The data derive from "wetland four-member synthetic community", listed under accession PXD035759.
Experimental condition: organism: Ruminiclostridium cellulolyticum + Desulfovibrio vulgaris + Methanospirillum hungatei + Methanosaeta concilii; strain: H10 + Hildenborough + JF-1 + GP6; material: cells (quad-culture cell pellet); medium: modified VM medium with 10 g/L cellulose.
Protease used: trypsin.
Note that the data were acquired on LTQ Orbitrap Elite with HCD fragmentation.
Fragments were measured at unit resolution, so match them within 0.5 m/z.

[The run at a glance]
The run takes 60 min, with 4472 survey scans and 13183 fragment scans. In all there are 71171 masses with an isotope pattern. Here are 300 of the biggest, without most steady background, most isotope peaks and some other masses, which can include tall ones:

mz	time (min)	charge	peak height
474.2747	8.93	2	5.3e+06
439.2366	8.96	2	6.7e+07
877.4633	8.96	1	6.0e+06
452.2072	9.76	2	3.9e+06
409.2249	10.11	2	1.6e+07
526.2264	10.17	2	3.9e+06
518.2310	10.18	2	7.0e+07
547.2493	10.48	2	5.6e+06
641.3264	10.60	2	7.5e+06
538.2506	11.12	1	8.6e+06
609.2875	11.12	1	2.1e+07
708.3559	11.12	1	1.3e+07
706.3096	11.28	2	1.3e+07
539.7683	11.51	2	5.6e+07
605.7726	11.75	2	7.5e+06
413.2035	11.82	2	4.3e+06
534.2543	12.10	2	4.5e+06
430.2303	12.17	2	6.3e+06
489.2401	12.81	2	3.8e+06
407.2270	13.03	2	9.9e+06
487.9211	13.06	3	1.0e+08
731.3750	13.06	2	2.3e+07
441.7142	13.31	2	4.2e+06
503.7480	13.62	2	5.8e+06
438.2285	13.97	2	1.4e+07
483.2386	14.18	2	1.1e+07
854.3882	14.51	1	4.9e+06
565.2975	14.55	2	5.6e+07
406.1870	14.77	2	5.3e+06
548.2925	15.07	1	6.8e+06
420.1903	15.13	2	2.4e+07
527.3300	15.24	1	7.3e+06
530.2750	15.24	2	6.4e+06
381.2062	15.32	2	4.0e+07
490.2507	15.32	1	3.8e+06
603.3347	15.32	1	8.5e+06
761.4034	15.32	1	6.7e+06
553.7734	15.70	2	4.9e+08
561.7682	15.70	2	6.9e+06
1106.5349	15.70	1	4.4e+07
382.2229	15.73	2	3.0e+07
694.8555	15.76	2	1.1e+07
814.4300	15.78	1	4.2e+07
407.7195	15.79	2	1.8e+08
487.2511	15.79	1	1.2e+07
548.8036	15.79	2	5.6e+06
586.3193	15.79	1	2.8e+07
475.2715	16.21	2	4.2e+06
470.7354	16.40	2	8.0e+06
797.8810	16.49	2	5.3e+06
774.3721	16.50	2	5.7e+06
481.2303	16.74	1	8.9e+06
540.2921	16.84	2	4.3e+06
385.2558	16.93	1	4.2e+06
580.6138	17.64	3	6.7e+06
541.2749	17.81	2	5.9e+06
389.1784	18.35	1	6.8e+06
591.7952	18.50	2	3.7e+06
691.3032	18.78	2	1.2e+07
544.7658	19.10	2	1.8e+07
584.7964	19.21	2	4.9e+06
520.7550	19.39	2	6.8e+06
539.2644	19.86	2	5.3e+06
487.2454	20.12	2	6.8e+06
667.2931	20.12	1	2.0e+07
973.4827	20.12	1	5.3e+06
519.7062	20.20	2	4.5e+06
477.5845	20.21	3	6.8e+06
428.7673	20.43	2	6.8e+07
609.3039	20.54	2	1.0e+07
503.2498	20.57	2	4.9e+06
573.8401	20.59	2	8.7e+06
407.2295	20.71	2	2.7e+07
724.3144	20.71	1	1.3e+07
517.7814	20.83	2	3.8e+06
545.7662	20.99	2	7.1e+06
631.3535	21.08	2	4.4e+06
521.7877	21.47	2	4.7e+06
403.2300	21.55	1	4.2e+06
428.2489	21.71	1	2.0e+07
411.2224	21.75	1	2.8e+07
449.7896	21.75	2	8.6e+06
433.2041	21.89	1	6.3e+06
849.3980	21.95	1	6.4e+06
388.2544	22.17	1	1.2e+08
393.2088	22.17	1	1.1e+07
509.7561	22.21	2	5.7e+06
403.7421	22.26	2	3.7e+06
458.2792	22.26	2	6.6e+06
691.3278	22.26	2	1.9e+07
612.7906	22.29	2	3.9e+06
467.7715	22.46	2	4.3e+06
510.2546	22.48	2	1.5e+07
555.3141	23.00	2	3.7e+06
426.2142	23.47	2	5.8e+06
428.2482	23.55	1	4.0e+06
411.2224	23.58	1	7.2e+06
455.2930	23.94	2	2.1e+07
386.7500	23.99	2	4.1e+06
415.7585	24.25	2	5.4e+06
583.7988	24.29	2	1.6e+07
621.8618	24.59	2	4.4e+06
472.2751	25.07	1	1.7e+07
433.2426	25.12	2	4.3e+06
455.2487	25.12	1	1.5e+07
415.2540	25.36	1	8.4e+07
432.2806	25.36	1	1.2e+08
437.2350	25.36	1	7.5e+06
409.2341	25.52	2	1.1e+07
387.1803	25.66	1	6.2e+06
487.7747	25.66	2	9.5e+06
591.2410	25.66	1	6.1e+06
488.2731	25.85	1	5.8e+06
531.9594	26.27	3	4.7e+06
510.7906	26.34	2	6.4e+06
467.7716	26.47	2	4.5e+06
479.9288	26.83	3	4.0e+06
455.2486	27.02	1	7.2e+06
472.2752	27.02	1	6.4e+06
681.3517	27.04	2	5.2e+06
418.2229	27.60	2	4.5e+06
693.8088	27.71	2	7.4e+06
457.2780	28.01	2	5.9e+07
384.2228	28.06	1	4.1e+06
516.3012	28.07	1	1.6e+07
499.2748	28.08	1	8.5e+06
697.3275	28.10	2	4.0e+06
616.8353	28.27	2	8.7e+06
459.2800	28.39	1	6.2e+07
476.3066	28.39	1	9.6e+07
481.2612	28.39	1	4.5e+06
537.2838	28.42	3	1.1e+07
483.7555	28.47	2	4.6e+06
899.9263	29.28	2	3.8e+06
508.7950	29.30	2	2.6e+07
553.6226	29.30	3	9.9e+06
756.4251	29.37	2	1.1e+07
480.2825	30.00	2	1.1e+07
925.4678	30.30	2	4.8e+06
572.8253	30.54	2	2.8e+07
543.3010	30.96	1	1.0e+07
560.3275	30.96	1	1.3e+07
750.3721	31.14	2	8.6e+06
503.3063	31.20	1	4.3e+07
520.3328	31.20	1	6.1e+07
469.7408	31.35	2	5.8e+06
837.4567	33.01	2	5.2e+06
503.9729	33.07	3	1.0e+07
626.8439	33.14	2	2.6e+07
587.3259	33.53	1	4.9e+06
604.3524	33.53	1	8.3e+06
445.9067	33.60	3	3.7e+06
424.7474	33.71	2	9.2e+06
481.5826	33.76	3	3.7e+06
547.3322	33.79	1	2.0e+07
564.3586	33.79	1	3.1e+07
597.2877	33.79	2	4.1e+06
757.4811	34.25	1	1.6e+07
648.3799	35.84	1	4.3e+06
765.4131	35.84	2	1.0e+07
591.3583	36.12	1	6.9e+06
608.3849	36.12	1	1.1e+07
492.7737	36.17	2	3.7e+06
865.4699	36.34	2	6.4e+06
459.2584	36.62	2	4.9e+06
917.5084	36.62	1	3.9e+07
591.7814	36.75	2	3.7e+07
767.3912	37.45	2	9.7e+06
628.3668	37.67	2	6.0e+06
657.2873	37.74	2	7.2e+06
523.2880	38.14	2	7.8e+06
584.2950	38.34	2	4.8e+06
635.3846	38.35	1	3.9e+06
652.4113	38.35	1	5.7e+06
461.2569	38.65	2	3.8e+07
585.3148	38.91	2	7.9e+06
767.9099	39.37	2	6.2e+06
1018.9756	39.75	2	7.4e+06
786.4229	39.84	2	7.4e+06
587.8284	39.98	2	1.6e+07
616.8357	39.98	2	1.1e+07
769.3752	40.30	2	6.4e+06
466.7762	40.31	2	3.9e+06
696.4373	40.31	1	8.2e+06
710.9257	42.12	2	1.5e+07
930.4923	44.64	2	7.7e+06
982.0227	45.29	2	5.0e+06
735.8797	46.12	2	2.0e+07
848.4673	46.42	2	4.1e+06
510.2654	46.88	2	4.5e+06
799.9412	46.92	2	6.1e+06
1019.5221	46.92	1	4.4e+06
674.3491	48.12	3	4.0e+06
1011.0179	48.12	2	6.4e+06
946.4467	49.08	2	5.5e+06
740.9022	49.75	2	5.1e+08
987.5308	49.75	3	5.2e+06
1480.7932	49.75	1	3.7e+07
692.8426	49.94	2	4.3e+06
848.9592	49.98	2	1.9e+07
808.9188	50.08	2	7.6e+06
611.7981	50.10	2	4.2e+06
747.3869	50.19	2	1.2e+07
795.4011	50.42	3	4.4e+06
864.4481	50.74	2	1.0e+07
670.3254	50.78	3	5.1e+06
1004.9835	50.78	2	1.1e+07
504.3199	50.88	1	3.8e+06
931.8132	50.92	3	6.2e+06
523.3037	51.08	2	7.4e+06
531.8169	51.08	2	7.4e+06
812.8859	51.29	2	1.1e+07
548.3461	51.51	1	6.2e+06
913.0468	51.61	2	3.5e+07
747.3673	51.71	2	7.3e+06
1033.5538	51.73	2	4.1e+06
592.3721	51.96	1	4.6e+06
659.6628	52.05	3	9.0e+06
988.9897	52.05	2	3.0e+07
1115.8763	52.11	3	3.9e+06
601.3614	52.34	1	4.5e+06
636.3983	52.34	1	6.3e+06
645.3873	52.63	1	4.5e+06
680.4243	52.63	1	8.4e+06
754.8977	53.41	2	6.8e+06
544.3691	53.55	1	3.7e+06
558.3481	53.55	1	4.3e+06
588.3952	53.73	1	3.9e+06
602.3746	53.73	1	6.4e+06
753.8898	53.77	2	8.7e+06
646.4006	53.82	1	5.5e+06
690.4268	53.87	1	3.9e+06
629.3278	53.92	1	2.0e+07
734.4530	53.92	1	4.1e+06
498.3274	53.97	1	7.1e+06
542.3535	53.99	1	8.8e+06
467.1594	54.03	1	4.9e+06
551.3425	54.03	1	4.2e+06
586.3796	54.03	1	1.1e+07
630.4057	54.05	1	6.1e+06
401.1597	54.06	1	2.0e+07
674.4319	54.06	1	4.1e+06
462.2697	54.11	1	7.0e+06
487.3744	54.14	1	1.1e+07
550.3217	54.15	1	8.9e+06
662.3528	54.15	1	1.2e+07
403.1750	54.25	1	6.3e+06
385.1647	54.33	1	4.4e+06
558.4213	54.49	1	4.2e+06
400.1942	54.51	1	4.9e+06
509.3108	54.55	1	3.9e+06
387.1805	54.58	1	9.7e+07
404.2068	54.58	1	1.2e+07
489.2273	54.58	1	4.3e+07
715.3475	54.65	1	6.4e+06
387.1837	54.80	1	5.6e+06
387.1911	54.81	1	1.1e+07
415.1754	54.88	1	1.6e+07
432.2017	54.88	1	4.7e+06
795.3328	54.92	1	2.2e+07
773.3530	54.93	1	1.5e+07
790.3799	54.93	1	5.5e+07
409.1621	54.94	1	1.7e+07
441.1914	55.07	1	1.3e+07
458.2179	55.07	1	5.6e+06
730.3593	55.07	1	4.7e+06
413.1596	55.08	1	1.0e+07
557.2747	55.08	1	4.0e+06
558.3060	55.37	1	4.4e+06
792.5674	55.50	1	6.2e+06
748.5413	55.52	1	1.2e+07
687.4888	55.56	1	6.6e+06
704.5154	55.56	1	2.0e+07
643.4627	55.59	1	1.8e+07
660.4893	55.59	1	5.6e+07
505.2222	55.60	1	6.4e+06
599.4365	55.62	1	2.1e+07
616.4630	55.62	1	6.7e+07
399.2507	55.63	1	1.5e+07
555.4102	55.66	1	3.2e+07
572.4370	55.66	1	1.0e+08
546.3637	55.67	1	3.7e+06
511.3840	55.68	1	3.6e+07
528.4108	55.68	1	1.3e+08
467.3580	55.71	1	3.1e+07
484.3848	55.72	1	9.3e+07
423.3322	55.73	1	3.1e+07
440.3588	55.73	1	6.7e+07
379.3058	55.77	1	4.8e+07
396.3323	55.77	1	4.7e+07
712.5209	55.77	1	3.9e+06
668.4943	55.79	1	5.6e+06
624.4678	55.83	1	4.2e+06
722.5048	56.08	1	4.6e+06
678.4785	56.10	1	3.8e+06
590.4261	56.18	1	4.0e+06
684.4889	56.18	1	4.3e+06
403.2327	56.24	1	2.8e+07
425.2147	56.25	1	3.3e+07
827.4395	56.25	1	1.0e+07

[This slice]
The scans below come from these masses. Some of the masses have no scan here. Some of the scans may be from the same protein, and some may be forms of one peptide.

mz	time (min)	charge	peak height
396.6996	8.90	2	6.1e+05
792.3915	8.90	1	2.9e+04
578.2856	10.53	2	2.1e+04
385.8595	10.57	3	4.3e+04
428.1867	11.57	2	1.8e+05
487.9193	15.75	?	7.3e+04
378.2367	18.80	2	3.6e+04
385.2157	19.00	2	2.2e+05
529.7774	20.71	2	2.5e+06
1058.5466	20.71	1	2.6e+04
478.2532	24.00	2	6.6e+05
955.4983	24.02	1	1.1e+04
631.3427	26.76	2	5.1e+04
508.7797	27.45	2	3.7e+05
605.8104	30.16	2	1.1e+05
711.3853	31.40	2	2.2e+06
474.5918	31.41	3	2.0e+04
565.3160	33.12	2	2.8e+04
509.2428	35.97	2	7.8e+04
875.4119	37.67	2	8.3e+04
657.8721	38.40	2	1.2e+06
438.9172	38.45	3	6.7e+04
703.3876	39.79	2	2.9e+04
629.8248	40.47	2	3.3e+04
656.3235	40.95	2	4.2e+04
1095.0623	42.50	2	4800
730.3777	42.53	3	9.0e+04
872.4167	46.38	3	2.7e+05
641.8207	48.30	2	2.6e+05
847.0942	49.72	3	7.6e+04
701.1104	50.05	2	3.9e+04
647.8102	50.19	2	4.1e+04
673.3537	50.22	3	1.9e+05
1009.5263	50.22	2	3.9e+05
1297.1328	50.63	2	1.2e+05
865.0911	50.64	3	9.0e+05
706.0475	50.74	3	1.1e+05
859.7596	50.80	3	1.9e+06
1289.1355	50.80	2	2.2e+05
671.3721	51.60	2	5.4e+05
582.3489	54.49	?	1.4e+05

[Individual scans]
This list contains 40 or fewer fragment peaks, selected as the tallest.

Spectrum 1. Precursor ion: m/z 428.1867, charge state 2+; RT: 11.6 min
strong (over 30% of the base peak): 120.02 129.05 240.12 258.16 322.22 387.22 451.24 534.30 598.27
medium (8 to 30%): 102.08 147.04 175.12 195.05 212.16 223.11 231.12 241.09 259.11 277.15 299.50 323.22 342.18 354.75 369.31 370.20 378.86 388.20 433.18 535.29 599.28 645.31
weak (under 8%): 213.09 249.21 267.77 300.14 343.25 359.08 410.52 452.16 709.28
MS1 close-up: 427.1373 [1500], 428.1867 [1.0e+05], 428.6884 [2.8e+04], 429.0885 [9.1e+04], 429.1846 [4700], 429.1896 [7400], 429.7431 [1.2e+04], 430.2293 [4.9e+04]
Assigned peaks: nothing assigned
Putative peptide: no peptide assigned

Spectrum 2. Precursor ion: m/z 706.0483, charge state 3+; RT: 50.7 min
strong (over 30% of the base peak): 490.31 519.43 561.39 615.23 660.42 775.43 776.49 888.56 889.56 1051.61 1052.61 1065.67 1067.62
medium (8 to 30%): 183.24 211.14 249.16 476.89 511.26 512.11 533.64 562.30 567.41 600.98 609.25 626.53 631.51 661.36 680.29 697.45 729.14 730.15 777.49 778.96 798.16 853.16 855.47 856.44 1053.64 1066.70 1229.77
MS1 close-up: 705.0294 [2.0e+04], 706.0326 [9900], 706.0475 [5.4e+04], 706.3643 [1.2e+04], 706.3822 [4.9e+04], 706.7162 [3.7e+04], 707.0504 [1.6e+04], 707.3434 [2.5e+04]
Assigned peaks:
775.43,y7
561.39,y5
888.56,y8
660.42,y6
1051.61,y9
490.31,y4
776.49,y7 iso1
615.23,b12++
1065.67,b11
1052.61,y9 iso1
855.47,b9
562.30,y5 iso1
1066.70,b11 iso1
661.36,y6 iso1
729.14,b14++
631.51,y11++
476.89,b10++
533.64,b11++
856.44,b9 iso1
Putative peptide: SKEPGALGDPLYLDVATTLR
Probability correct: 90%

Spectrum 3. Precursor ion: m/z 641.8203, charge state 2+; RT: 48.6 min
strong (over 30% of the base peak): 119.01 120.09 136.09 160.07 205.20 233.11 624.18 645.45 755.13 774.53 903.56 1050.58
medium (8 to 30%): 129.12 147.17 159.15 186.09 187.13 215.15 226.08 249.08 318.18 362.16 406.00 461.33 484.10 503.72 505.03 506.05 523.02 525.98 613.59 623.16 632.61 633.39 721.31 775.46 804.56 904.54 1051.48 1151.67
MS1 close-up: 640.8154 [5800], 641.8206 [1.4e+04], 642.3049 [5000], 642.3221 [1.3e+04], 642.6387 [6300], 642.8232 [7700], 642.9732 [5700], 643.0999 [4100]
Assigned peaks:
1050.58,y9
774.53,y7
120.09,immonium F
903.56,y8
205.20,a2
233.11,b2
645.45,y6
1051.48,y9 iso1
129.12,y1-H2O
1151.67,y10
362.16,b3-H2O
215.15,b2-H2O
147.17,y1
904.54,y8 iso1
461.33,y4
775.46,y7 iso1
525.98,y9++
Putative peptide: MTFEEAINSIK
Probability correct: 99%

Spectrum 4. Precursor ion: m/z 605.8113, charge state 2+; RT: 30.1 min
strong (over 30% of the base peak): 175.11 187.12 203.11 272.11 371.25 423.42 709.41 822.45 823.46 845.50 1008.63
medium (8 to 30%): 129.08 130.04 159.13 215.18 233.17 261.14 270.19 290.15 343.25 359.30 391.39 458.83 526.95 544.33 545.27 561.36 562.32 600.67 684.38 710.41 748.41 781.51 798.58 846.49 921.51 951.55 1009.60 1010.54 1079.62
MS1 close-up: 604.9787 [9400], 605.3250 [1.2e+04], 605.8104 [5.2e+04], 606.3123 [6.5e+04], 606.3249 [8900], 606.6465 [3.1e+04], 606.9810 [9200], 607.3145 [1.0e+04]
Assigned peaks:
822.45,y7
709.41,y6
1008.63,y9
175.11,a2
371.25,b4-H2O
203.11,b2
272.11,b3-H2O
823.46,y7 iso1
1009.60,y9 iso1
710.41,y6 iso1
290.15,b3
544.33,y5-H2O
129.08,y1-H2O
1079.62,y10
562.32,y5
921.51,y8
Putative peptide: MASVLFQEASK
Probability correct: 99%

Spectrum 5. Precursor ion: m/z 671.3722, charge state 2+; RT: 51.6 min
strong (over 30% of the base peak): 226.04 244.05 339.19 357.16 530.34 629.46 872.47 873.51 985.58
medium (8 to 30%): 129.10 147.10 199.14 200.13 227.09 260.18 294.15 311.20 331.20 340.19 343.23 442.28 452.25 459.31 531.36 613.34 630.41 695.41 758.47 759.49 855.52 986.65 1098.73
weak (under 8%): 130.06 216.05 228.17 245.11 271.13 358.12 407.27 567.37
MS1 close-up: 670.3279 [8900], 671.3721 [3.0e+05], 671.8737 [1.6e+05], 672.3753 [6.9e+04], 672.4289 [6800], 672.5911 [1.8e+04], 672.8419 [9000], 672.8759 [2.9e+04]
Assigned peaks:
872.47,y8
244.05,b2
985.58,y9
357.16,b3
530.34,y5
629.46,y6
339.19,b3-H2O
226.04,b2-H2O
873.51,y8 iso1
758.47,y7
331.20,y3
1098.73,y10
986.65,y9 iso1
147.10,y1
459.31,y4
855.52,y8-NH3 or a8
442.28,a4 or y4-NH3
695.41,b6-H2O
260.18,y2
759.49,y7 iso1
630.41,y6 iso1
452.25,b4-H2O
531.36,y5 iso1
129.10,y1-H2O
216.05,a2
567.37,b5-NH3
358.12,b3 iso1
Putative peptide: ENLLNEVAQALK
Probability correct: 99%

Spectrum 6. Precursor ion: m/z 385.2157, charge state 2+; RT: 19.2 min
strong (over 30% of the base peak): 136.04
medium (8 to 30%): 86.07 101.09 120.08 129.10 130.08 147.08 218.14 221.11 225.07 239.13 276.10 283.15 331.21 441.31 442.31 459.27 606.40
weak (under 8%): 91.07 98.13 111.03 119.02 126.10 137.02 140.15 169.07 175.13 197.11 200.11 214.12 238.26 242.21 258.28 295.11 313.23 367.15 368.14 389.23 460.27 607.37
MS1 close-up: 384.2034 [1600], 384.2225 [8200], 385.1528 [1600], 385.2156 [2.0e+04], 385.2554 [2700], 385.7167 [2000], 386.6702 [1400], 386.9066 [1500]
Assigned peaks: nothing assigned
Putative peptide: no confident match

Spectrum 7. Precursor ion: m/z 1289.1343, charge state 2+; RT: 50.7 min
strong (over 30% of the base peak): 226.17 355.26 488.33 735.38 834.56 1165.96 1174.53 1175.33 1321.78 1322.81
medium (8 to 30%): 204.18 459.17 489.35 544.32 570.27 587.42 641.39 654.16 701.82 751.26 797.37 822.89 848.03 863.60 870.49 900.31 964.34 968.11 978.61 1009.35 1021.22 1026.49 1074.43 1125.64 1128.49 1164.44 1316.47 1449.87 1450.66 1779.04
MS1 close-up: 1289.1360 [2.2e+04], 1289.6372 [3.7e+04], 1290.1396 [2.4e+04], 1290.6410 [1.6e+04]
Assigned peaks:
1174.53,y21++
488.33,y5
1321.78,y12
489.35,y5 iso1
587.42,y6
863.60,y8
204.18,y2
978.61,y9
1125.64,y10
1128.49,b10
1449.87,y13
Putative peptide: MVPQESQAQEQPVFDYLVANVGK
Probability correct: 90%

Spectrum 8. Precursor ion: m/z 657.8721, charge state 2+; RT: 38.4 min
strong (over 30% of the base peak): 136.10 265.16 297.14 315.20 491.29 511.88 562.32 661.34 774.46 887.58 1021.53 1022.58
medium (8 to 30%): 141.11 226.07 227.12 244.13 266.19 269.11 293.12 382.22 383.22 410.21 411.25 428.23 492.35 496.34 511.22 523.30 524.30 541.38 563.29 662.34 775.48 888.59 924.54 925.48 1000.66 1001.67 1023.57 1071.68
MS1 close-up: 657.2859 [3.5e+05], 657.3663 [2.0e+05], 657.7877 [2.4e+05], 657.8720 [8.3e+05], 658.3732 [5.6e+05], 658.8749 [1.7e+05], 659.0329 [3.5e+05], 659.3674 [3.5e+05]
Assigned peaks:
774.46,y8
661.34,y7
887.58,y9
562.32,y6
315.20,b3
491.29,y5
297.14,b3-H2O
775.48,y8 iso1
888.59,y9 iso1
410.21,b4-H2O
244.13,b2
1000.66,y10
662.34,y7 iso1
428.23,b4
226.07,b2-H2O
523.30,b5-H2O
1071.68,y11
541.38,b5
1001.67,y10 iso1
563.29,y6 iso1
492.35,y5 iso1
Putative peptide: ENALLLVAGTTGR
Probability correct: 99%

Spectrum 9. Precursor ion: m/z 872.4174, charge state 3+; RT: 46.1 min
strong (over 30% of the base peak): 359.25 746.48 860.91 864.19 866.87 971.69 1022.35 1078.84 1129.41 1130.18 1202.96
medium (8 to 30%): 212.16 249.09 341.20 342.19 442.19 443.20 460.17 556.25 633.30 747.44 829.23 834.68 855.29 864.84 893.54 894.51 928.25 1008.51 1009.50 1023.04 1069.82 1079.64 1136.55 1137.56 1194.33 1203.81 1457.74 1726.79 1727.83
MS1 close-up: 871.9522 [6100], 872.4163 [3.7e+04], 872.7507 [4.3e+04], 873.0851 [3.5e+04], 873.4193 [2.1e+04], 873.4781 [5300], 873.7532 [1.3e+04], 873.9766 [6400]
Assigned peaks:
1129.41,y20++
1022.35,y18++
1078.84,y19++
864.19,y15++
359.25,b3
1202.96,y21++
971.69,y17++
746.48,y6
633.30,y5
1008.51,y8
893.54,y7
834.68,y22+++
1136.55,y9
212.16,b2
747.44,y6 iso1
1137.56,y9 iso1
443.20,b4-NH3
1009.50,y8 iso1
460.17,b4
342.19,b3-NH3
1726.79,y15
1457.74,y12
928.25,y16++
442.19,b4-H2O
556.25,b5-NH3
341.20,b3-H2O
894.51,y7 iso1
1727.83,y15 iso1
Putative peptide: NPFTLTSKPGDGTYQDFLNNETR
Probability correct: 99%

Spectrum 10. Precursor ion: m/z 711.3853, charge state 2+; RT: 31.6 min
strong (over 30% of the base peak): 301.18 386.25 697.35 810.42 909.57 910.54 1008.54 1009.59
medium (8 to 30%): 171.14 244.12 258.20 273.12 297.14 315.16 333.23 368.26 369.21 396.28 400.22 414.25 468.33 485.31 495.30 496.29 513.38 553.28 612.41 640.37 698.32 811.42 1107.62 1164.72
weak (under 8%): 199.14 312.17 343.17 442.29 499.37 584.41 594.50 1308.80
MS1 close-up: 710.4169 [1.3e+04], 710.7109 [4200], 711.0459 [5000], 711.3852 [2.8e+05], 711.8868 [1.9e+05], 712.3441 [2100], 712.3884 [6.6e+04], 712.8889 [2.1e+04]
Assigned peaks:
697.35,y7
1008.54,y10
909.57,y9
810.42,y8
386.25,a5
1009.59,y10 iso1
910.54,y9 iso1
414.25,b5
811.42,y8 iso1
698.32,y7 iso1
640.37,y6
513.38,b6
171.14,b2
333.23,y3
396.28,b5-H2O
315.16,b4
485.31,a6
495.30,b6-H2O
1164.72,y12
553.28,y5
496.29,y4
297.14,b4-H2O
258.20,b3
612.41,b7
1107.62,y11
1308.80,y14
584.41,a7
594.50,b7-H2O
Putative peptide: LGSGVVVLGSGYGEK
Probability correct: 99%

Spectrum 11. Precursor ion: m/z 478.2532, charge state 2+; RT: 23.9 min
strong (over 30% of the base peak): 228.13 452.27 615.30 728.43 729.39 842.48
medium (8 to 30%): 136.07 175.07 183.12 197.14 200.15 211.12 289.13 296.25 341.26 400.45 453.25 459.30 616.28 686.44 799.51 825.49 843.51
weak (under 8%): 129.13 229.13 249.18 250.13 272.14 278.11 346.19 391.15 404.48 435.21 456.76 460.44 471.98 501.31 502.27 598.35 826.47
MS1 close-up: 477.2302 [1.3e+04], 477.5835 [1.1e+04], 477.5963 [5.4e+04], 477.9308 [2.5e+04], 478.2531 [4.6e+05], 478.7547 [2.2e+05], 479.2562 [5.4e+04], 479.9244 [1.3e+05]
Assigned peaks:
728.43,y5
452.27,y3
615.30,y4
228.13,b2
842.48,y6
729.39,y5 iso1
616.28,y4 iso1
211.12,b2-NH3
200.15,a2
843.51,y6 iso1
825.49,y6-NH3
136.07,immonium Y
453.25,y3 iso1
175.07,y1
341.26,b3
289.13,y2
272.14,y2-NH3
435.21,y3-NH3
826.47,y6-NH3 iso1
598.35,y4-NH3
Putative peptide: LNLYYNR
Probability correct: 99%

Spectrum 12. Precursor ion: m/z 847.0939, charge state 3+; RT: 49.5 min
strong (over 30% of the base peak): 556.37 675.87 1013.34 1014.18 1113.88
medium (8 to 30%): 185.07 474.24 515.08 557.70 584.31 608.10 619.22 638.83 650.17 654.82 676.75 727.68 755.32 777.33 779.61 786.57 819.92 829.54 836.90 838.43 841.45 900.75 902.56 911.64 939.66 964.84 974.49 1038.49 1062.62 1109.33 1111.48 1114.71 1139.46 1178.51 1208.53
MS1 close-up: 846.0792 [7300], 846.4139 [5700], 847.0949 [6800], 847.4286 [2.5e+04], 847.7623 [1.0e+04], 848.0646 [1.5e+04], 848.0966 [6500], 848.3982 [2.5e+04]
Assigned peaks:
1013.34,y19++
1113.88,y21++
675.87,y19+++
900.75,y17++
836.90,b16++
1038.49,y10
515.08,b5
557.70,y16+++
185.07,b2
786.57,y15++
939.66,y9
964.84,y18++
777.33,y15-H2O++
584.31,a6
1178.51,y22++ or y12-H2O
1109.33,y11
Putative peptide: LAESNPQEVM(ox)DLSAVAHLATLEGK
Probability correct: 90%

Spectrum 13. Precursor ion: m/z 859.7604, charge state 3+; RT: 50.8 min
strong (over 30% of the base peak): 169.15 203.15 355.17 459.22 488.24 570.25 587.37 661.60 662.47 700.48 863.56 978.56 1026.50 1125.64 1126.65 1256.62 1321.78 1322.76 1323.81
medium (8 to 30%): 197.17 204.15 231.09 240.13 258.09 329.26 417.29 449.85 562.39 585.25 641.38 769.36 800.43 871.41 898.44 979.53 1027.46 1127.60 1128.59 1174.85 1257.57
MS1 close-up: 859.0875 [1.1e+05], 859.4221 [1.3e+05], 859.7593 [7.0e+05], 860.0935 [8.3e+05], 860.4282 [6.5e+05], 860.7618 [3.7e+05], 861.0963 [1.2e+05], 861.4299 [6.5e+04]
Same neutral mass as scan 7, at another charge and at about the same time. The peaks in common include scan 7's y2, y5, y6, y8, y9, y10 and y12.
Assigned peaks:
1321.78,y12
1322.76,y12 iso1
1125.64,y10
661.60,y12++
1126.65,y10 iso1
587.37,y6
488.24,y5
203.15,a2
978.56,y9
863.56,y8
1256.62,b11
700.48,y7
204.15,y2
231.09,b2
417.29,y4
979.53,y9 iso1
871.41,b8
1257.57,b11 iso1
585.25,b5
800.43,b7
Putative peptide: MVPQESQAQEQPVFDYLVANVGK
Probability correct: 99%

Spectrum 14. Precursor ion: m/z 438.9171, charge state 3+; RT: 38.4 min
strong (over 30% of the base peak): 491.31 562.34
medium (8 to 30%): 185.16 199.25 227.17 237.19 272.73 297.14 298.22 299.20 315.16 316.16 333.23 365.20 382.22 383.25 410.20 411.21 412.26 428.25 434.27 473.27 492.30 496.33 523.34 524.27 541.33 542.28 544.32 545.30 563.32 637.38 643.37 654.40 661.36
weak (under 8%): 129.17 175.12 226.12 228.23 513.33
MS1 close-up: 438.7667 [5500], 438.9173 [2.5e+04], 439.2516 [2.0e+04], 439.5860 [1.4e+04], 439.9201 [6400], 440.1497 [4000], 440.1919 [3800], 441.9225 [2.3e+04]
Same neutral mass as scan 8, in a different charge state and at about the same time. Recurring here: that scan's b3, b4, b5, y5, y6 and y7.
Assigned peaks:
562.34,y6
491.31,y5
563.32,y6 iso1
541.33,b5
661.36,y7
410.20,b4-H2O
428.25,b4
315.16,b3
434.27,y4
492.30,y5 iso1
524.27,b5-NH3
654.40,b6
297.14,b3-H2O
523.34,b5-H2O
473.27,y5-H2O
333.23,y3
542.28,b5 iso1
175.12,y1
226.12,b2-H2O
513.33,a5
Putative peptide: ENALLLVAGTTGR
Probability correct: 99%

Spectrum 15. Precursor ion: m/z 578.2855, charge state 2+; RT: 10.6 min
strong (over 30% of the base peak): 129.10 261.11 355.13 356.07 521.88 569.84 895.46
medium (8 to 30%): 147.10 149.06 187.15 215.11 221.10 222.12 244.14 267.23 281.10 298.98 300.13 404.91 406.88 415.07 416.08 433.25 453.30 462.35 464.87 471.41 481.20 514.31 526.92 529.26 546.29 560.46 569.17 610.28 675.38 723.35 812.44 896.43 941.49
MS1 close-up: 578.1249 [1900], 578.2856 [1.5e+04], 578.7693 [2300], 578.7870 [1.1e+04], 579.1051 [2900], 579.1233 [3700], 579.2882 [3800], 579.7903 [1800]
Assigned peaks:
261.11,y2
521.88,y9++
129.10,y1-H2O
895.46,b8
569.17,precursor-H2O++
406.88,y7++
471.41,y8++
610.28,b5
675.38,y6
723.35,b6
896.43,b8 iso1
433.25,y4
546.29,y5
812.44,y7
147.10,y1
187.15,a2
941.49,y8
529.26,y5-NH3
453.30,a4
215.11,b2
244.14,y2-NH3
481.20,b4
Putative peptide: LTEHEIGDNK
Probability correct: 99%

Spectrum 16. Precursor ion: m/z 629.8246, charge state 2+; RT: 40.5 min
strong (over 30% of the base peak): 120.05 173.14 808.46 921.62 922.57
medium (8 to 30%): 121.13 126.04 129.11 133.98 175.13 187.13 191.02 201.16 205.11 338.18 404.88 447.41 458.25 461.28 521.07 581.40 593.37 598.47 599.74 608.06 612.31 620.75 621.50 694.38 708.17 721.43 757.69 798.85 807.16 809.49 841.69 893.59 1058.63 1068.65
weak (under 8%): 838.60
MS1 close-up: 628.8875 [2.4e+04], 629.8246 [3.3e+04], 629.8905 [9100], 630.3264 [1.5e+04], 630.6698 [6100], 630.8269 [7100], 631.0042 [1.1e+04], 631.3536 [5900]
Assigned peaks:
120.05,immonium F
808.46,b8
921.62,b9
922.57,b9 iso1
173.14,a2
338.18,y3
620.75,precursor-H2O++
809.49,b8 iso1
404.88,b8++
191.02,y2
694.38,b7
133.98,y1
1068.65,b10
581.40,b6
893.59,a9
201.16,b2
461.28,b9++
1058.63,y10
Putative peptide: TVATHALNIFGD
Probability correct: 99%

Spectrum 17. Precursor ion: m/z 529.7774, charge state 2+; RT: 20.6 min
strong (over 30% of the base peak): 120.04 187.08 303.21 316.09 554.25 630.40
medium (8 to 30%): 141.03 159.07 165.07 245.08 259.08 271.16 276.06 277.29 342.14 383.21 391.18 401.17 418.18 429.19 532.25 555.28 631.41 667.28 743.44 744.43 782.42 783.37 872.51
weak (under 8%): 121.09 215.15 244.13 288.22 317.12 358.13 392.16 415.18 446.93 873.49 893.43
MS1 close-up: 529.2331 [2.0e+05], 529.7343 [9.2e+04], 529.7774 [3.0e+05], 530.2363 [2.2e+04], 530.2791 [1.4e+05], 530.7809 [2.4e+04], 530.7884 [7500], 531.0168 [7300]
Assigned peaks:
630.40,y5
316.09,b3
303.21,y2
187.08,b2
743.44,y6
418.18,y3
631.41,y5 iso1
429.19,b4
872.51,y7
744.43,y6 iso1
159.07,a2
401.17,y3-NH3 or a4
873.49,y7 iso1
288.22,a3
Putative peptide: ADEIVLDQR
Probability correct: 99%

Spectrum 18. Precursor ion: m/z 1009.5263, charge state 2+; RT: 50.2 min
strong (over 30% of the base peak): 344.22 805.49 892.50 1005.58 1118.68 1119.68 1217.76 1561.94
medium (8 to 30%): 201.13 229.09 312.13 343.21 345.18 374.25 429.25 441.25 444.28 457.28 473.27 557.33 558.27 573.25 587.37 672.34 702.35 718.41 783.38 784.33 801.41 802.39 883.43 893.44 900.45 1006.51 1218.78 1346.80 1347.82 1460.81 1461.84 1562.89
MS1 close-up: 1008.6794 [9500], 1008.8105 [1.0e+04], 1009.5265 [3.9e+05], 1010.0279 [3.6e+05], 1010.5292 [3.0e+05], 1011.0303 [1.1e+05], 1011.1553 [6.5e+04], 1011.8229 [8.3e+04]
Assigned peaks:
1118.68,y10
344.22,b3
1005.58,y9
892.50,y8
1217.76,y11
805.49,y7
1561.94,y14
1119.68,y10 iso1
374.25,y3
893.44,y8 iso1
1460.81,y13
1006.51,y9 iso1
1562.89,y14 iso1
801.41,b7
587.37,y5
229.09,b2
784.33,b7-NH3
1346.80,y12
429.25,a4
201.13,a2
900.45,b8
1218.78,y11 iso1
718.41,y6
672.34,b6
883.43,b8-NH3
783.38,b7-H2O
473.27,y4
1347.82,y12 iso1
802.39,b7 iso1
1461.84,y13 iso1
558.27,b5
457.28,b4
Putative peptide: VEDITNEVILSSMNVNIK
Probability correct: 99%

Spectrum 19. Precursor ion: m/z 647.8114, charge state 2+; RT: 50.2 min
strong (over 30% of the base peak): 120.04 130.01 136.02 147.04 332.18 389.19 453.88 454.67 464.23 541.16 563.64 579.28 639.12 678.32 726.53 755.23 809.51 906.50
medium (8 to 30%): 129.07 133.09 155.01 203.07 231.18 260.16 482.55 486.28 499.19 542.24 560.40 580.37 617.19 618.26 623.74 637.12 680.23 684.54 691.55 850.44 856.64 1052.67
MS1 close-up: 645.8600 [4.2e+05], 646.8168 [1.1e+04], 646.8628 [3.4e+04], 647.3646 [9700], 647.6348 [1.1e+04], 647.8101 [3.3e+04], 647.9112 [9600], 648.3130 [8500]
Assigned peaks:
453.88,y8++
579.28,y5
678.32,y6
136.02,immonium Y
120.04,immonium F
906.50,y8
389.19,b4
809.51,y7
639.12,precursor-H2O++
147.04,y1
464.23,y4
563.64,y10++
332.18,b3
617.19,b6
486.28,b5
580.37,y5 iso1
129.07,y1-H2O
482.55,y9++
260.16,y2
Putative peptide: (pyro)-QGYGPMVDGFIK
Probability correct: 99%

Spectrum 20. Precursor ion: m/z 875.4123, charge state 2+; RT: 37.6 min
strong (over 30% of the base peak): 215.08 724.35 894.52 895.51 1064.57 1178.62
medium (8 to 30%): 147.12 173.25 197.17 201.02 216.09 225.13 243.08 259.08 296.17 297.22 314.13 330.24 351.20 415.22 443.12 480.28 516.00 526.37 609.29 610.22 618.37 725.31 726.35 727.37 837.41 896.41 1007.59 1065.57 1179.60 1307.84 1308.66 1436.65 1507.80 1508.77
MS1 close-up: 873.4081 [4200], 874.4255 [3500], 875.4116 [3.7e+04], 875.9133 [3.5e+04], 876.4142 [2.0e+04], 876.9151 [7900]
Assigned peaks:
894.52,y8
215.08,a2
1178.62,y11
724.35,y6
1064.57,y10
895.51,y8 iso1
351.20,y3
609.29,y5
296.17,b3-H2O
243.08,b2
1179.60,y11 iso1
1507.80,y14
1007.59,y9
314.13,b3
1307.84,y12
1308.66,y12 iso1
480.28,y4
837.41,y7
1436.65,y13
147.12,y1
1508.77,y14 iso1
1065.57,y10 iso1
415.22,a4
225.13,b2-H2O
443.12,b4
Putative peptide: EIAEENGLGIDEEGFK
Probability correct: 99%

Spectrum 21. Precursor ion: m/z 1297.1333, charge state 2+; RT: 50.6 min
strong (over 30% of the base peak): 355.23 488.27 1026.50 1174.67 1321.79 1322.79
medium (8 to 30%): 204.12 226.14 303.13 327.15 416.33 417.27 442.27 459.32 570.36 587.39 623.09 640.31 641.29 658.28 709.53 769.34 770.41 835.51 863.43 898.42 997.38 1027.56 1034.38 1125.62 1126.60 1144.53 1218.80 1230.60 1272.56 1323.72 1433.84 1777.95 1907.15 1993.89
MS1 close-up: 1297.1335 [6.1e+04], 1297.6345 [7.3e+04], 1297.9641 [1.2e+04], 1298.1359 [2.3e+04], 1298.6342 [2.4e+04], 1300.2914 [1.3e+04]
Relative to scan 13, this peptide measures about 15.99 Da heavier. The peaks in common include scan 13's y2, y4, y5, y6, y8, y10 and y12. Shifted by that mass: that scan's b11 to 1272.56.
Assigned peaks:
1321.79,y12
1322.79,y12 iso1
488.27,y5
587.39,y6
204.12,y2
303.13,y3
417.27,y4
863.43,y8
570.36,y6-NH3
997.38,b9-H2O
1125.62,y10
327.15,b3-NH3
1272.56,b11
1777.95,y16
1144.53,b10
Putative peptide: M(ox)VPQESQAQEQPVFDYLVANVGK
Probability correct: 99%

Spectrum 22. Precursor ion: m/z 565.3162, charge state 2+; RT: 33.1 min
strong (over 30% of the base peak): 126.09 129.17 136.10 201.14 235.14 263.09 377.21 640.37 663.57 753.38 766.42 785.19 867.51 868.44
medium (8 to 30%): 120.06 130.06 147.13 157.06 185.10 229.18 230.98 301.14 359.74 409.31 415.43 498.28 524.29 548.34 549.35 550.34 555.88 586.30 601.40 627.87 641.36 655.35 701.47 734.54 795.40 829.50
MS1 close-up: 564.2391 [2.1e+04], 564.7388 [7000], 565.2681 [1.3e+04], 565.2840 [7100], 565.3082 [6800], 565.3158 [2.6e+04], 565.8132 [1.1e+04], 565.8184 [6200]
Assigned peaks:
867.51,y8
640.37,y6
235.14,a2
136.10,immonium Y
753.38,y7
377.21,b3
129.17,y1-H2O
263.09,b2
868.44,y8 iso1
641.36,y6 iso1
147.13,y1
301.14,y3
829.50,b7
Putative peptide: VYNLPEIGPK
Probability correct: 99%

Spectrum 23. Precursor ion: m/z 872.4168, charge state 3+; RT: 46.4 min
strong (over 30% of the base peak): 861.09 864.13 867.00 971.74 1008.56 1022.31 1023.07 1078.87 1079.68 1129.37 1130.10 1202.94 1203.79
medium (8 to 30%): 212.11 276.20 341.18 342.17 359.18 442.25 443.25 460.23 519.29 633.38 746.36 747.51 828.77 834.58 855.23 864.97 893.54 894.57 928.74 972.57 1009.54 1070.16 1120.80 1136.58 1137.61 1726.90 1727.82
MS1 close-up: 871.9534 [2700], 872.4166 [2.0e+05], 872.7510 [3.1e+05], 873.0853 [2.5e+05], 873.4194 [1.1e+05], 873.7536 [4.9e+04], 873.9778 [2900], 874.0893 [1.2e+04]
Same precursor as scan 9 and at about the same time. Recurring here: scan 9's y15, y15++, y17++, y18++, y19++, y20++, y21++ and y22+++.
Assigned peaks:
1129.37,y20++
1022.31,y18++
1078.87,y19++
864.13,y15++
1202.94,y21++
971.74,y17++
1008.56,y8
893.54,y7
359.18,b3
633.38,y5
746.36,y6
1136.58,y9
1009.54,y8 iso1
342.17,b3-NH3
834.58,y22+++
212.11,b2
460.23,b4
1726.90,y15
443.25,b4-NH3
1137.61,y9 iso1
341.18,b3-H2O
894.57,y7 iso1
1727.82,y15 iso1
828.77,y22-H2O+++ or y22-NH3+++
442.25,b4-H2O
747.51,y6 iso1
276.20,y2
519.29,y4
Putative peptide: NPFTLTSKPGDGTYQDFLNNETR
Probability correct: 99%

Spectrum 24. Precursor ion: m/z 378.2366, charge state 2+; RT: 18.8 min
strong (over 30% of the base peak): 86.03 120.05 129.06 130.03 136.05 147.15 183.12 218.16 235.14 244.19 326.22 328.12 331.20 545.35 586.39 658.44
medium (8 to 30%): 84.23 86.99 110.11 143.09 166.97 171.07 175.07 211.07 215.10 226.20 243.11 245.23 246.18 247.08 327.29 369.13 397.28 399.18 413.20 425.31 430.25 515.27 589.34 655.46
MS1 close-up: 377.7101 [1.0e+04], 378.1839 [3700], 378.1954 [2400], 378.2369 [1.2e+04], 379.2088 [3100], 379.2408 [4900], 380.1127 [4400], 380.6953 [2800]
Assigned peaks:
86.03,immonium L/I
183.12,a2
129.06,y1-H2O
147.15,y1
545.35,y5
326.22,b3
658.44,y6
218.16,y2
331.20,y3
425.31,b4
369.13,precursor-H2O++
211.07,b2
397.28,a4
430.25,y4
Putative peptide: PIDVLAK
Probability correct: 99%

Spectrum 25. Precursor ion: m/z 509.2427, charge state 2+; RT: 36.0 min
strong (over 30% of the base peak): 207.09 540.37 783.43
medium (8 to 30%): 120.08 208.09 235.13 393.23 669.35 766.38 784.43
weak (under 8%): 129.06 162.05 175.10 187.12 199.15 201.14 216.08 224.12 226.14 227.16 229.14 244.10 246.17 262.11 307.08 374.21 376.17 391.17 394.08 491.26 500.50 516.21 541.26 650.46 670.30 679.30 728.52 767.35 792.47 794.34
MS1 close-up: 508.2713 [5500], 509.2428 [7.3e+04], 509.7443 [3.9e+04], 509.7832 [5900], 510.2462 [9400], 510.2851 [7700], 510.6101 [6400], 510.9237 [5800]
Assigned peaks:
207.09,a2
783.43,y6
540.37,y4
784.43,y6 iso1
669.35,y5
120.08,immonium F
235.13,b2
393.23,y3
766.38,y6-NH3
246.17,y2
175.10,y1
541.26,y4 iso1
670.30,y5 iso1
394.08,y3 iso1
767.35,y6-NH3 iso1
229.14,y2-NH3
376.17,y3-NH3
Putative peptide: SFNEFFAR
Probability correct: 99%

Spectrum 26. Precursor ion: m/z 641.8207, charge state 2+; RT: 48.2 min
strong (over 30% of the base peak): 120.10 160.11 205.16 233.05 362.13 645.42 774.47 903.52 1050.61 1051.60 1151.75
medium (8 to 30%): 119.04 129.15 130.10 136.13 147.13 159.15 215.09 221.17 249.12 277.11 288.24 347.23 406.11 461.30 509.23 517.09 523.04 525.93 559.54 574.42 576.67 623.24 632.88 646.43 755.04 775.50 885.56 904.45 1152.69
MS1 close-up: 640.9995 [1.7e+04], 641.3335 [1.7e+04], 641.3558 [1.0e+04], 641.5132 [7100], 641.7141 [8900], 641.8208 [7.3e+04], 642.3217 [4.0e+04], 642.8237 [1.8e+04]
The same precursor as scan 3 and at about the same time. The peaks in common include that scan's y1, y4, y6, y7, y8, y9, y9++ and y10.
Assigned peaks:
1050.61,y9
774.47,y7
903.52,y8
205.16,a2
1051.60,y9 iso1
120.10,immonium F
233.05,b2
645.42,y6
1151.75,y10
362.13,b3-H2O
215.09,b2-H2O
461.30,y4
904.45,y8 iso1
574.42,y5
775.50,y7 iso1
632.88,precursor-H2O++
525.93,y9++
1152.69,y10 iso1
147.13,y1
347.23,y3
646.43,y6 iso1
129.15,y1-H2O
576.67,y10++
509.23,b4
885.56,y8-H2O
Putative peptide: MTFEEAINSIK
Probability correct: 99%

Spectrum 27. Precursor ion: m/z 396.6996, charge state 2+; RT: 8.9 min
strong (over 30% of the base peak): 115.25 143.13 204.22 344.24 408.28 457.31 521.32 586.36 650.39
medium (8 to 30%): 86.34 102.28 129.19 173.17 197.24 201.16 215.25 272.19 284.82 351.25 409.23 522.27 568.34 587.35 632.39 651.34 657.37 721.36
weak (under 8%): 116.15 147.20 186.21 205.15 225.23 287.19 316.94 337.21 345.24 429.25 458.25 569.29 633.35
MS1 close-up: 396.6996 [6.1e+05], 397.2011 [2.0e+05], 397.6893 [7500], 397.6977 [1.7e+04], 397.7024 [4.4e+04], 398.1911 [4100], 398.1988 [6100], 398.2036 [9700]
Assigned peaks:
115.25,a2
143.13,b2
408.28,y4
521.32,y5
650.39,y6
204.22,y2
272.19,b3
632.39,y6-H2O
522.27,y5 iso1
409.23,y4 iso1
651.34,y6 iso1
351.25,y3
721.36,y7
129.19,y1-H2O
86.34,immonium L/I
186.21,y2-H2O
147.20,y1
Putative peptide: AAEIGM(ox)GK
Probability correct: 99%

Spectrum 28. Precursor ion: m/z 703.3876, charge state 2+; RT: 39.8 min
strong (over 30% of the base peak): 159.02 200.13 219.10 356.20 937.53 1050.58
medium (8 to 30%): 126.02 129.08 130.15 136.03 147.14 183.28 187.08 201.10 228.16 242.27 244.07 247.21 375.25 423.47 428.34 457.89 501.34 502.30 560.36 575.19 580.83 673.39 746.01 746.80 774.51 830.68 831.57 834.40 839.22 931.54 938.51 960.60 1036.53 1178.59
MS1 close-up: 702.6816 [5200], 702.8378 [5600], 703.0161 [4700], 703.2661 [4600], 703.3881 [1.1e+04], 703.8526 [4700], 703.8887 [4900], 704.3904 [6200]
Assigned peaks:
200.13,a2
937.53,y8
356.20,b3
1050.58,y9
774.51,y7
1178.59,y10
136.03,immonium Y
228.16,b2
244.07,y2-H2O
960.60,b8
129.08,y1-H2O
580.83,y10-H2O++
428.34,y4-H2O
673.39,y6
938.51,y8 iso1
375.25,y3
560.36,y5
147.14,y1
Putative peptide: NIQLYTINAIDK
Probability correct: 99%

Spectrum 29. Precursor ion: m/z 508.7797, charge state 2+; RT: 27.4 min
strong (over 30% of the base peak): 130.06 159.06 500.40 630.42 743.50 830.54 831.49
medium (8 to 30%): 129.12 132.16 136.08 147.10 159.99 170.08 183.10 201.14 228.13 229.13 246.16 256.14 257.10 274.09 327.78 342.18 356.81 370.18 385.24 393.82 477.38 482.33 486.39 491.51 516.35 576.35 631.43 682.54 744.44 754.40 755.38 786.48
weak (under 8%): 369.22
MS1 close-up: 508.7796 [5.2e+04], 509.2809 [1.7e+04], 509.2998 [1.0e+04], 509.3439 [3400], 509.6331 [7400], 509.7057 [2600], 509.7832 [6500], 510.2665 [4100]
Assigned peaks:
830.54,y8
743.50,y7
630.42,y6
831.49,y8 iso1
246.16,a2 or y2
147.10,y1
744.44,y7 iso1
274.09,b2
631.43,y6 iso1
516.35,y5
129.12,y1-H2O
228.13,y2-H2O
256.14,b2-H2O
754.40,b7-NH3
369.22,b3-H2O
Putative peptide: WSINGNVVK
Probability correct: 99%

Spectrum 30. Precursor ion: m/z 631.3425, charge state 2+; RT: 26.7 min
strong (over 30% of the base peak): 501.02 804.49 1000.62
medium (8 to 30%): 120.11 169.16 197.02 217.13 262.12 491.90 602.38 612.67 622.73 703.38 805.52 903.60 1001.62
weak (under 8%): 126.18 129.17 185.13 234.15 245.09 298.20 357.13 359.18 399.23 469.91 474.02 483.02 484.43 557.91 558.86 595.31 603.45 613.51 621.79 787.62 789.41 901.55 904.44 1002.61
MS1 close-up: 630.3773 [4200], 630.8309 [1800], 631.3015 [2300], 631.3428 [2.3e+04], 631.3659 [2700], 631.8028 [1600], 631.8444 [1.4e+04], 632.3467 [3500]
Assigned peaks:
501.02,y10++
804.49,y8
1000.62,y10
262.12,b2
602.38,y6
1001.62,y10 iso1
491.90,y10-H2O++
805.52,y8 iso1
703.38,y7
903.60,y9
245.09,b2-NH3
234.15,a2
557.91,y11++
603.45,y6 iso1
359.18,b3
129.17,y1-H2O
904.44,y9 iso1
Putative peptide: FNPVTTPASSLK
Probability correct: 99%

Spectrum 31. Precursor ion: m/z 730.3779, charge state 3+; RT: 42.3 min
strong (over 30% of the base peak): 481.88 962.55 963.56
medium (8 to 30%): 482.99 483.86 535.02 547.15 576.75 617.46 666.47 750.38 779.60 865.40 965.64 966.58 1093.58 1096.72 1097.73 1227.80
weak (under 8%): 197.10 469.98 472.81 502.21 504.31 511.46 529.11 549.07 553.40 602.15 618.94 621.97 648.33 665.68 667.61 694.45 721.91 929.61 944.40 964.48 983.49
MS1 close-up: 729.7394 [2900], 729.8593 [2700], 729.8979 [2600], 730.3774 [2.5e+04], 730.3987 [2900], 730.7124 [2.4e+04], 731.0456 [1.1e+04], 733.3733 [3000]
Assigned peaks:
962.55,y9
481.88,y9++
963.56,y9 iso1
1096.72,b10
965.64,b9 or b18++
1093.58,y10
865.40,y8
779.60,b7
750.38,y7
666.47,b6
1097.73,b10 iso1
1227.80,b11
547.15,y10++
549.07,b10++
504.31,y5-NH3
553.40,b5
667.61,b6 iso1
Putative peptide: LDKPVIIGEMMPDTQSSSLK
Probability correct: 90%

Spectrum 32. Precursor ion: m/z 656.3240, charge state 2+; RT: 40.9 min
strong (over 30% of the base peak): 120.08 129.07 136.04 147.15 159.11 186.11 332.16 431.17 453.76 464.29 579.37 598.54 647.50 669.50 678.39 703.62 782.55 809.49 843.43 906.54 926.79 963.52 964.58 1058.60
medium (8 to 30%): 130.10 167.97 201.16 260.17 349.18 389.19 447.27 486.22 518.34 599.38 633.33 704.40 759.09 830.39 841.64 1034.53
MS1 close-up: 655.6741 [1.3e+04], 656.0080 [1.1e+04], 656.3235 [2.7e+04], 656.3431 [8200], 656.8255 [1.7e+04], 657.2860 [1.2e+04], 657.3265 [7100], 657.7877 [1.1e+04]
Against scan 19, this peptide measures about 17.03 Da heavier. Shared peaks include scan 19's y1, y2, y4, y5, y6, y7, y8 and y8++. Moved by the same mass: that scan's b3 to 349.18.
Assigned peaks:
647.50,precursor-H2O++
136.04,immonium Y
906.54,y8
963.52,y9
464.29,y4
579.37,y5
453.76,y8++
678.39,y6
332.16,b3-NH3
147.15,y1
120.08,immonium F
186.11,b2
129.07,y1-H2O
964.58,y9 iso1
809.49,y7
486.22,b5-NH3
389.19,b4-NH3
349.18,b3
1034.53,b10-H2O
167.97,b2-H2O
260.17,y2
447.27,y4-NH3
830.39,b8-H2O
Putative peptide: QGYGPMVDGFIK
Probability correct: 99%

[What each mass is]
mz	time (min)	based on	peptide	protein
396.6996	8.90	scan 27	AAEIGM(ox)GK	Pyruvate:ferredoxin oxidoreductase (B8I3S7)
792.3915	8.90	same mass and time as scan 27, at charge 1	AAEIGM(ox)GK	Pyruvate:ferredoxin oxidoreductase (B8I3S7)
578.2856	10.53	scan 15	LTEHEIGDNK	atpG
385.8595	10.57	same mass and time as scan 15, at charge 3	LTEHEIGDNK	atpG
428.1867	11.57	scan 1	unassigned	-
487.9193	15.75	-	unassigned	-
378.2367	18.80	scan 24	PIDVLAK	cobT
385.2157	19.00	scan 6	unassigned	-
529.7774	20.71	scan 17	ADEIVLDQR	atpG
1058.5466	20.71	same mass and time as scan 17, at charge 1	ADEIVLDQR	atpG
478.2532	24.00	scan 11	LNLYYNR	atpG
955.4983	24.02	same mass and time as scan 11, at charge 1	LNLYYNR	atpG
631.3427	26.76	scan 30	FNPVTTPASSLK	cellulase (B8I7V8)
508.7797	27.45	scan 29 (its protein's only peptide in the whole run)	WSINGNVVK	Lipoprotein (B8I8Q9) (rests on one peptide)
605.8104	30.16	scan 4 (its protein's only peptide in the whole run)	MASVLFQEASK	Protein serine/threonine phosphatase (B8I194) (rests on one peptide)
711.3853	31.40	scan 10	LGSGVVVLGSGYGEK	alaS
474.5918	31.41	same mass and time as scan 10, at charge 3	LGSGVVVLGSGYGEK	alaS
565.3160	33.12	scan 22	VYNLPEIGPK	Saccharopine dehydrogenase (B8HZY6)
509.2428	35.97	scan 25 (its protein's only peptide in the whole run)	SFNEFFAR	psd (rests on one peptide)
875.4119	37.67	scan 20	EIAEENGLGIDEEGFK	alaS
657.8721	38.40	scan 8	ENALLLVAGTTGR	atpG
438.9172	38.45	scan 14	ENALLLVAGTTGR	atpG
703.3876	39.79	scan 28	NIQLYTINAIDK	Pyruvate:ferredoxin oxidoreductase (B8I3S7)
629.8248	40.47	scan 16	TVATHALNIFGD	Pyruvate:ferredoxin oxidoreductase (B8I3S7)
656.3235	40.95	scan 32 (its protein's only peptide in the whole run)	QGYGPMVDGFIK	Aminotransferase class-III (B8I0Z2) (rests on one peptide)
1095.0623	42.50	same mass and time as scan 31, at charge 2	LDKPVIIGEMMPDTQSSSLK	cellulase (B8I7V8)
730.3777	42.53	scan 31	LDKPVIIGEMMPDTQSSSLK	cellulase (B8I7V8)
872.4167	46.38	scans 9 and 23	NPFTLTSKPGDGTYQDFLNNETR	Pyruvate:ferredoxin oxidoreductase (B8I3S7)
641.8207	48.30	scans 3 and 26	MTFEEAINSIK	cobT
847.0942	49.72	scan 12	LAESNPQEVM(ox)DLSAVAHLATLEGK	Pyruvate:ferredoxin oxidoreductase (B8I3S7)
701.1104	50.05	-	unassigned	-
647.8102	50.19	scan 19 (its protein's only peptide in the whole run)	(pyro)-QGYGPMVDGFIK	Aminotransferase class-III (B8I0Z2) (rests on one peptide)
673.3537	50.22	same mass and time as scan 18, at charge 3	VEDITNEVILSSMNVNIK	alaS
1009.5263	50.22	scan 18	VEDITNEVILSSMNVNIK	alaS
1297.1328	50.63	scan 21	M(ox)VPQESQAQEQPVFDYLVANVGK	Pyruvate:ferredoxin oxidoreductase (B8I3S7)
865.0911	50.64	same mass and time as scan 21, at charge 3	M(ox)VPQESQAQEQPVFDYLVANVGK	Pyruvate:ferredoxin oxidoreductase (B8I3S7)
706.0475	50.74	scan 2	SKEPGALGDPLYLDVATTLR	Pyruvate:ferredoxin oxidoreductase (B8I3S7)
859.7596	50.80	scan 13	MVPQESQAQEQPVFDYLVANVGK	Pyruvate:ferredoxin oxidoreductase (B8I3S7)
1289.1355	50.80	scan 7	MVPQESQAQEQPVFDYLVANVGK	Pyruvate:ferredoxin oxidoreductase (B8I3S7)
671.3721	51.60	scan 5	ENLLNEVAQALK	alaS
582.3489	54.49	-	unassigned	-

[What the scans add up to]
- Scans 2, 7, 9, 12, 13, 16, 21, 23, 27 and 28: 7 peptides of Pyruvate:ferredoxin oxidoreductase (Ccel_0016, B8I3S7). These scans cover residues 115-126, 141-164, 330-349, 539-558, 771-793 and 1123-1145 of its 1183 residues.
- Scans 3, 24 and 26: 2 peptides of Nicotinate-nucleotide--dimethylbenzimidazole phosphoribosyltransferase (cobT, B8I7A3). These scans cover residues 1-11 and 230-236 of its 352 residues.
- Scans 5, 10, 18 and 20: 4 peptides of Alanine--tRNA ligase (alaS, B8I408). These scans cover residues 406-421, 614-631, 713-724 and 799-813 of its 879 residues.
- Scans 8, 11, 14, 15 and 17: 4 peptides of ATP synthase gamma chain (atpG, B8I578). These scans cover residues 102-124, 203-211 and 267-273 of its 294 residues.
- Scans 30 and 31: 2 peptides of cellulase (Ccel_0736, B8I7V8). These scans cover residues 343-374 of its 424 residues.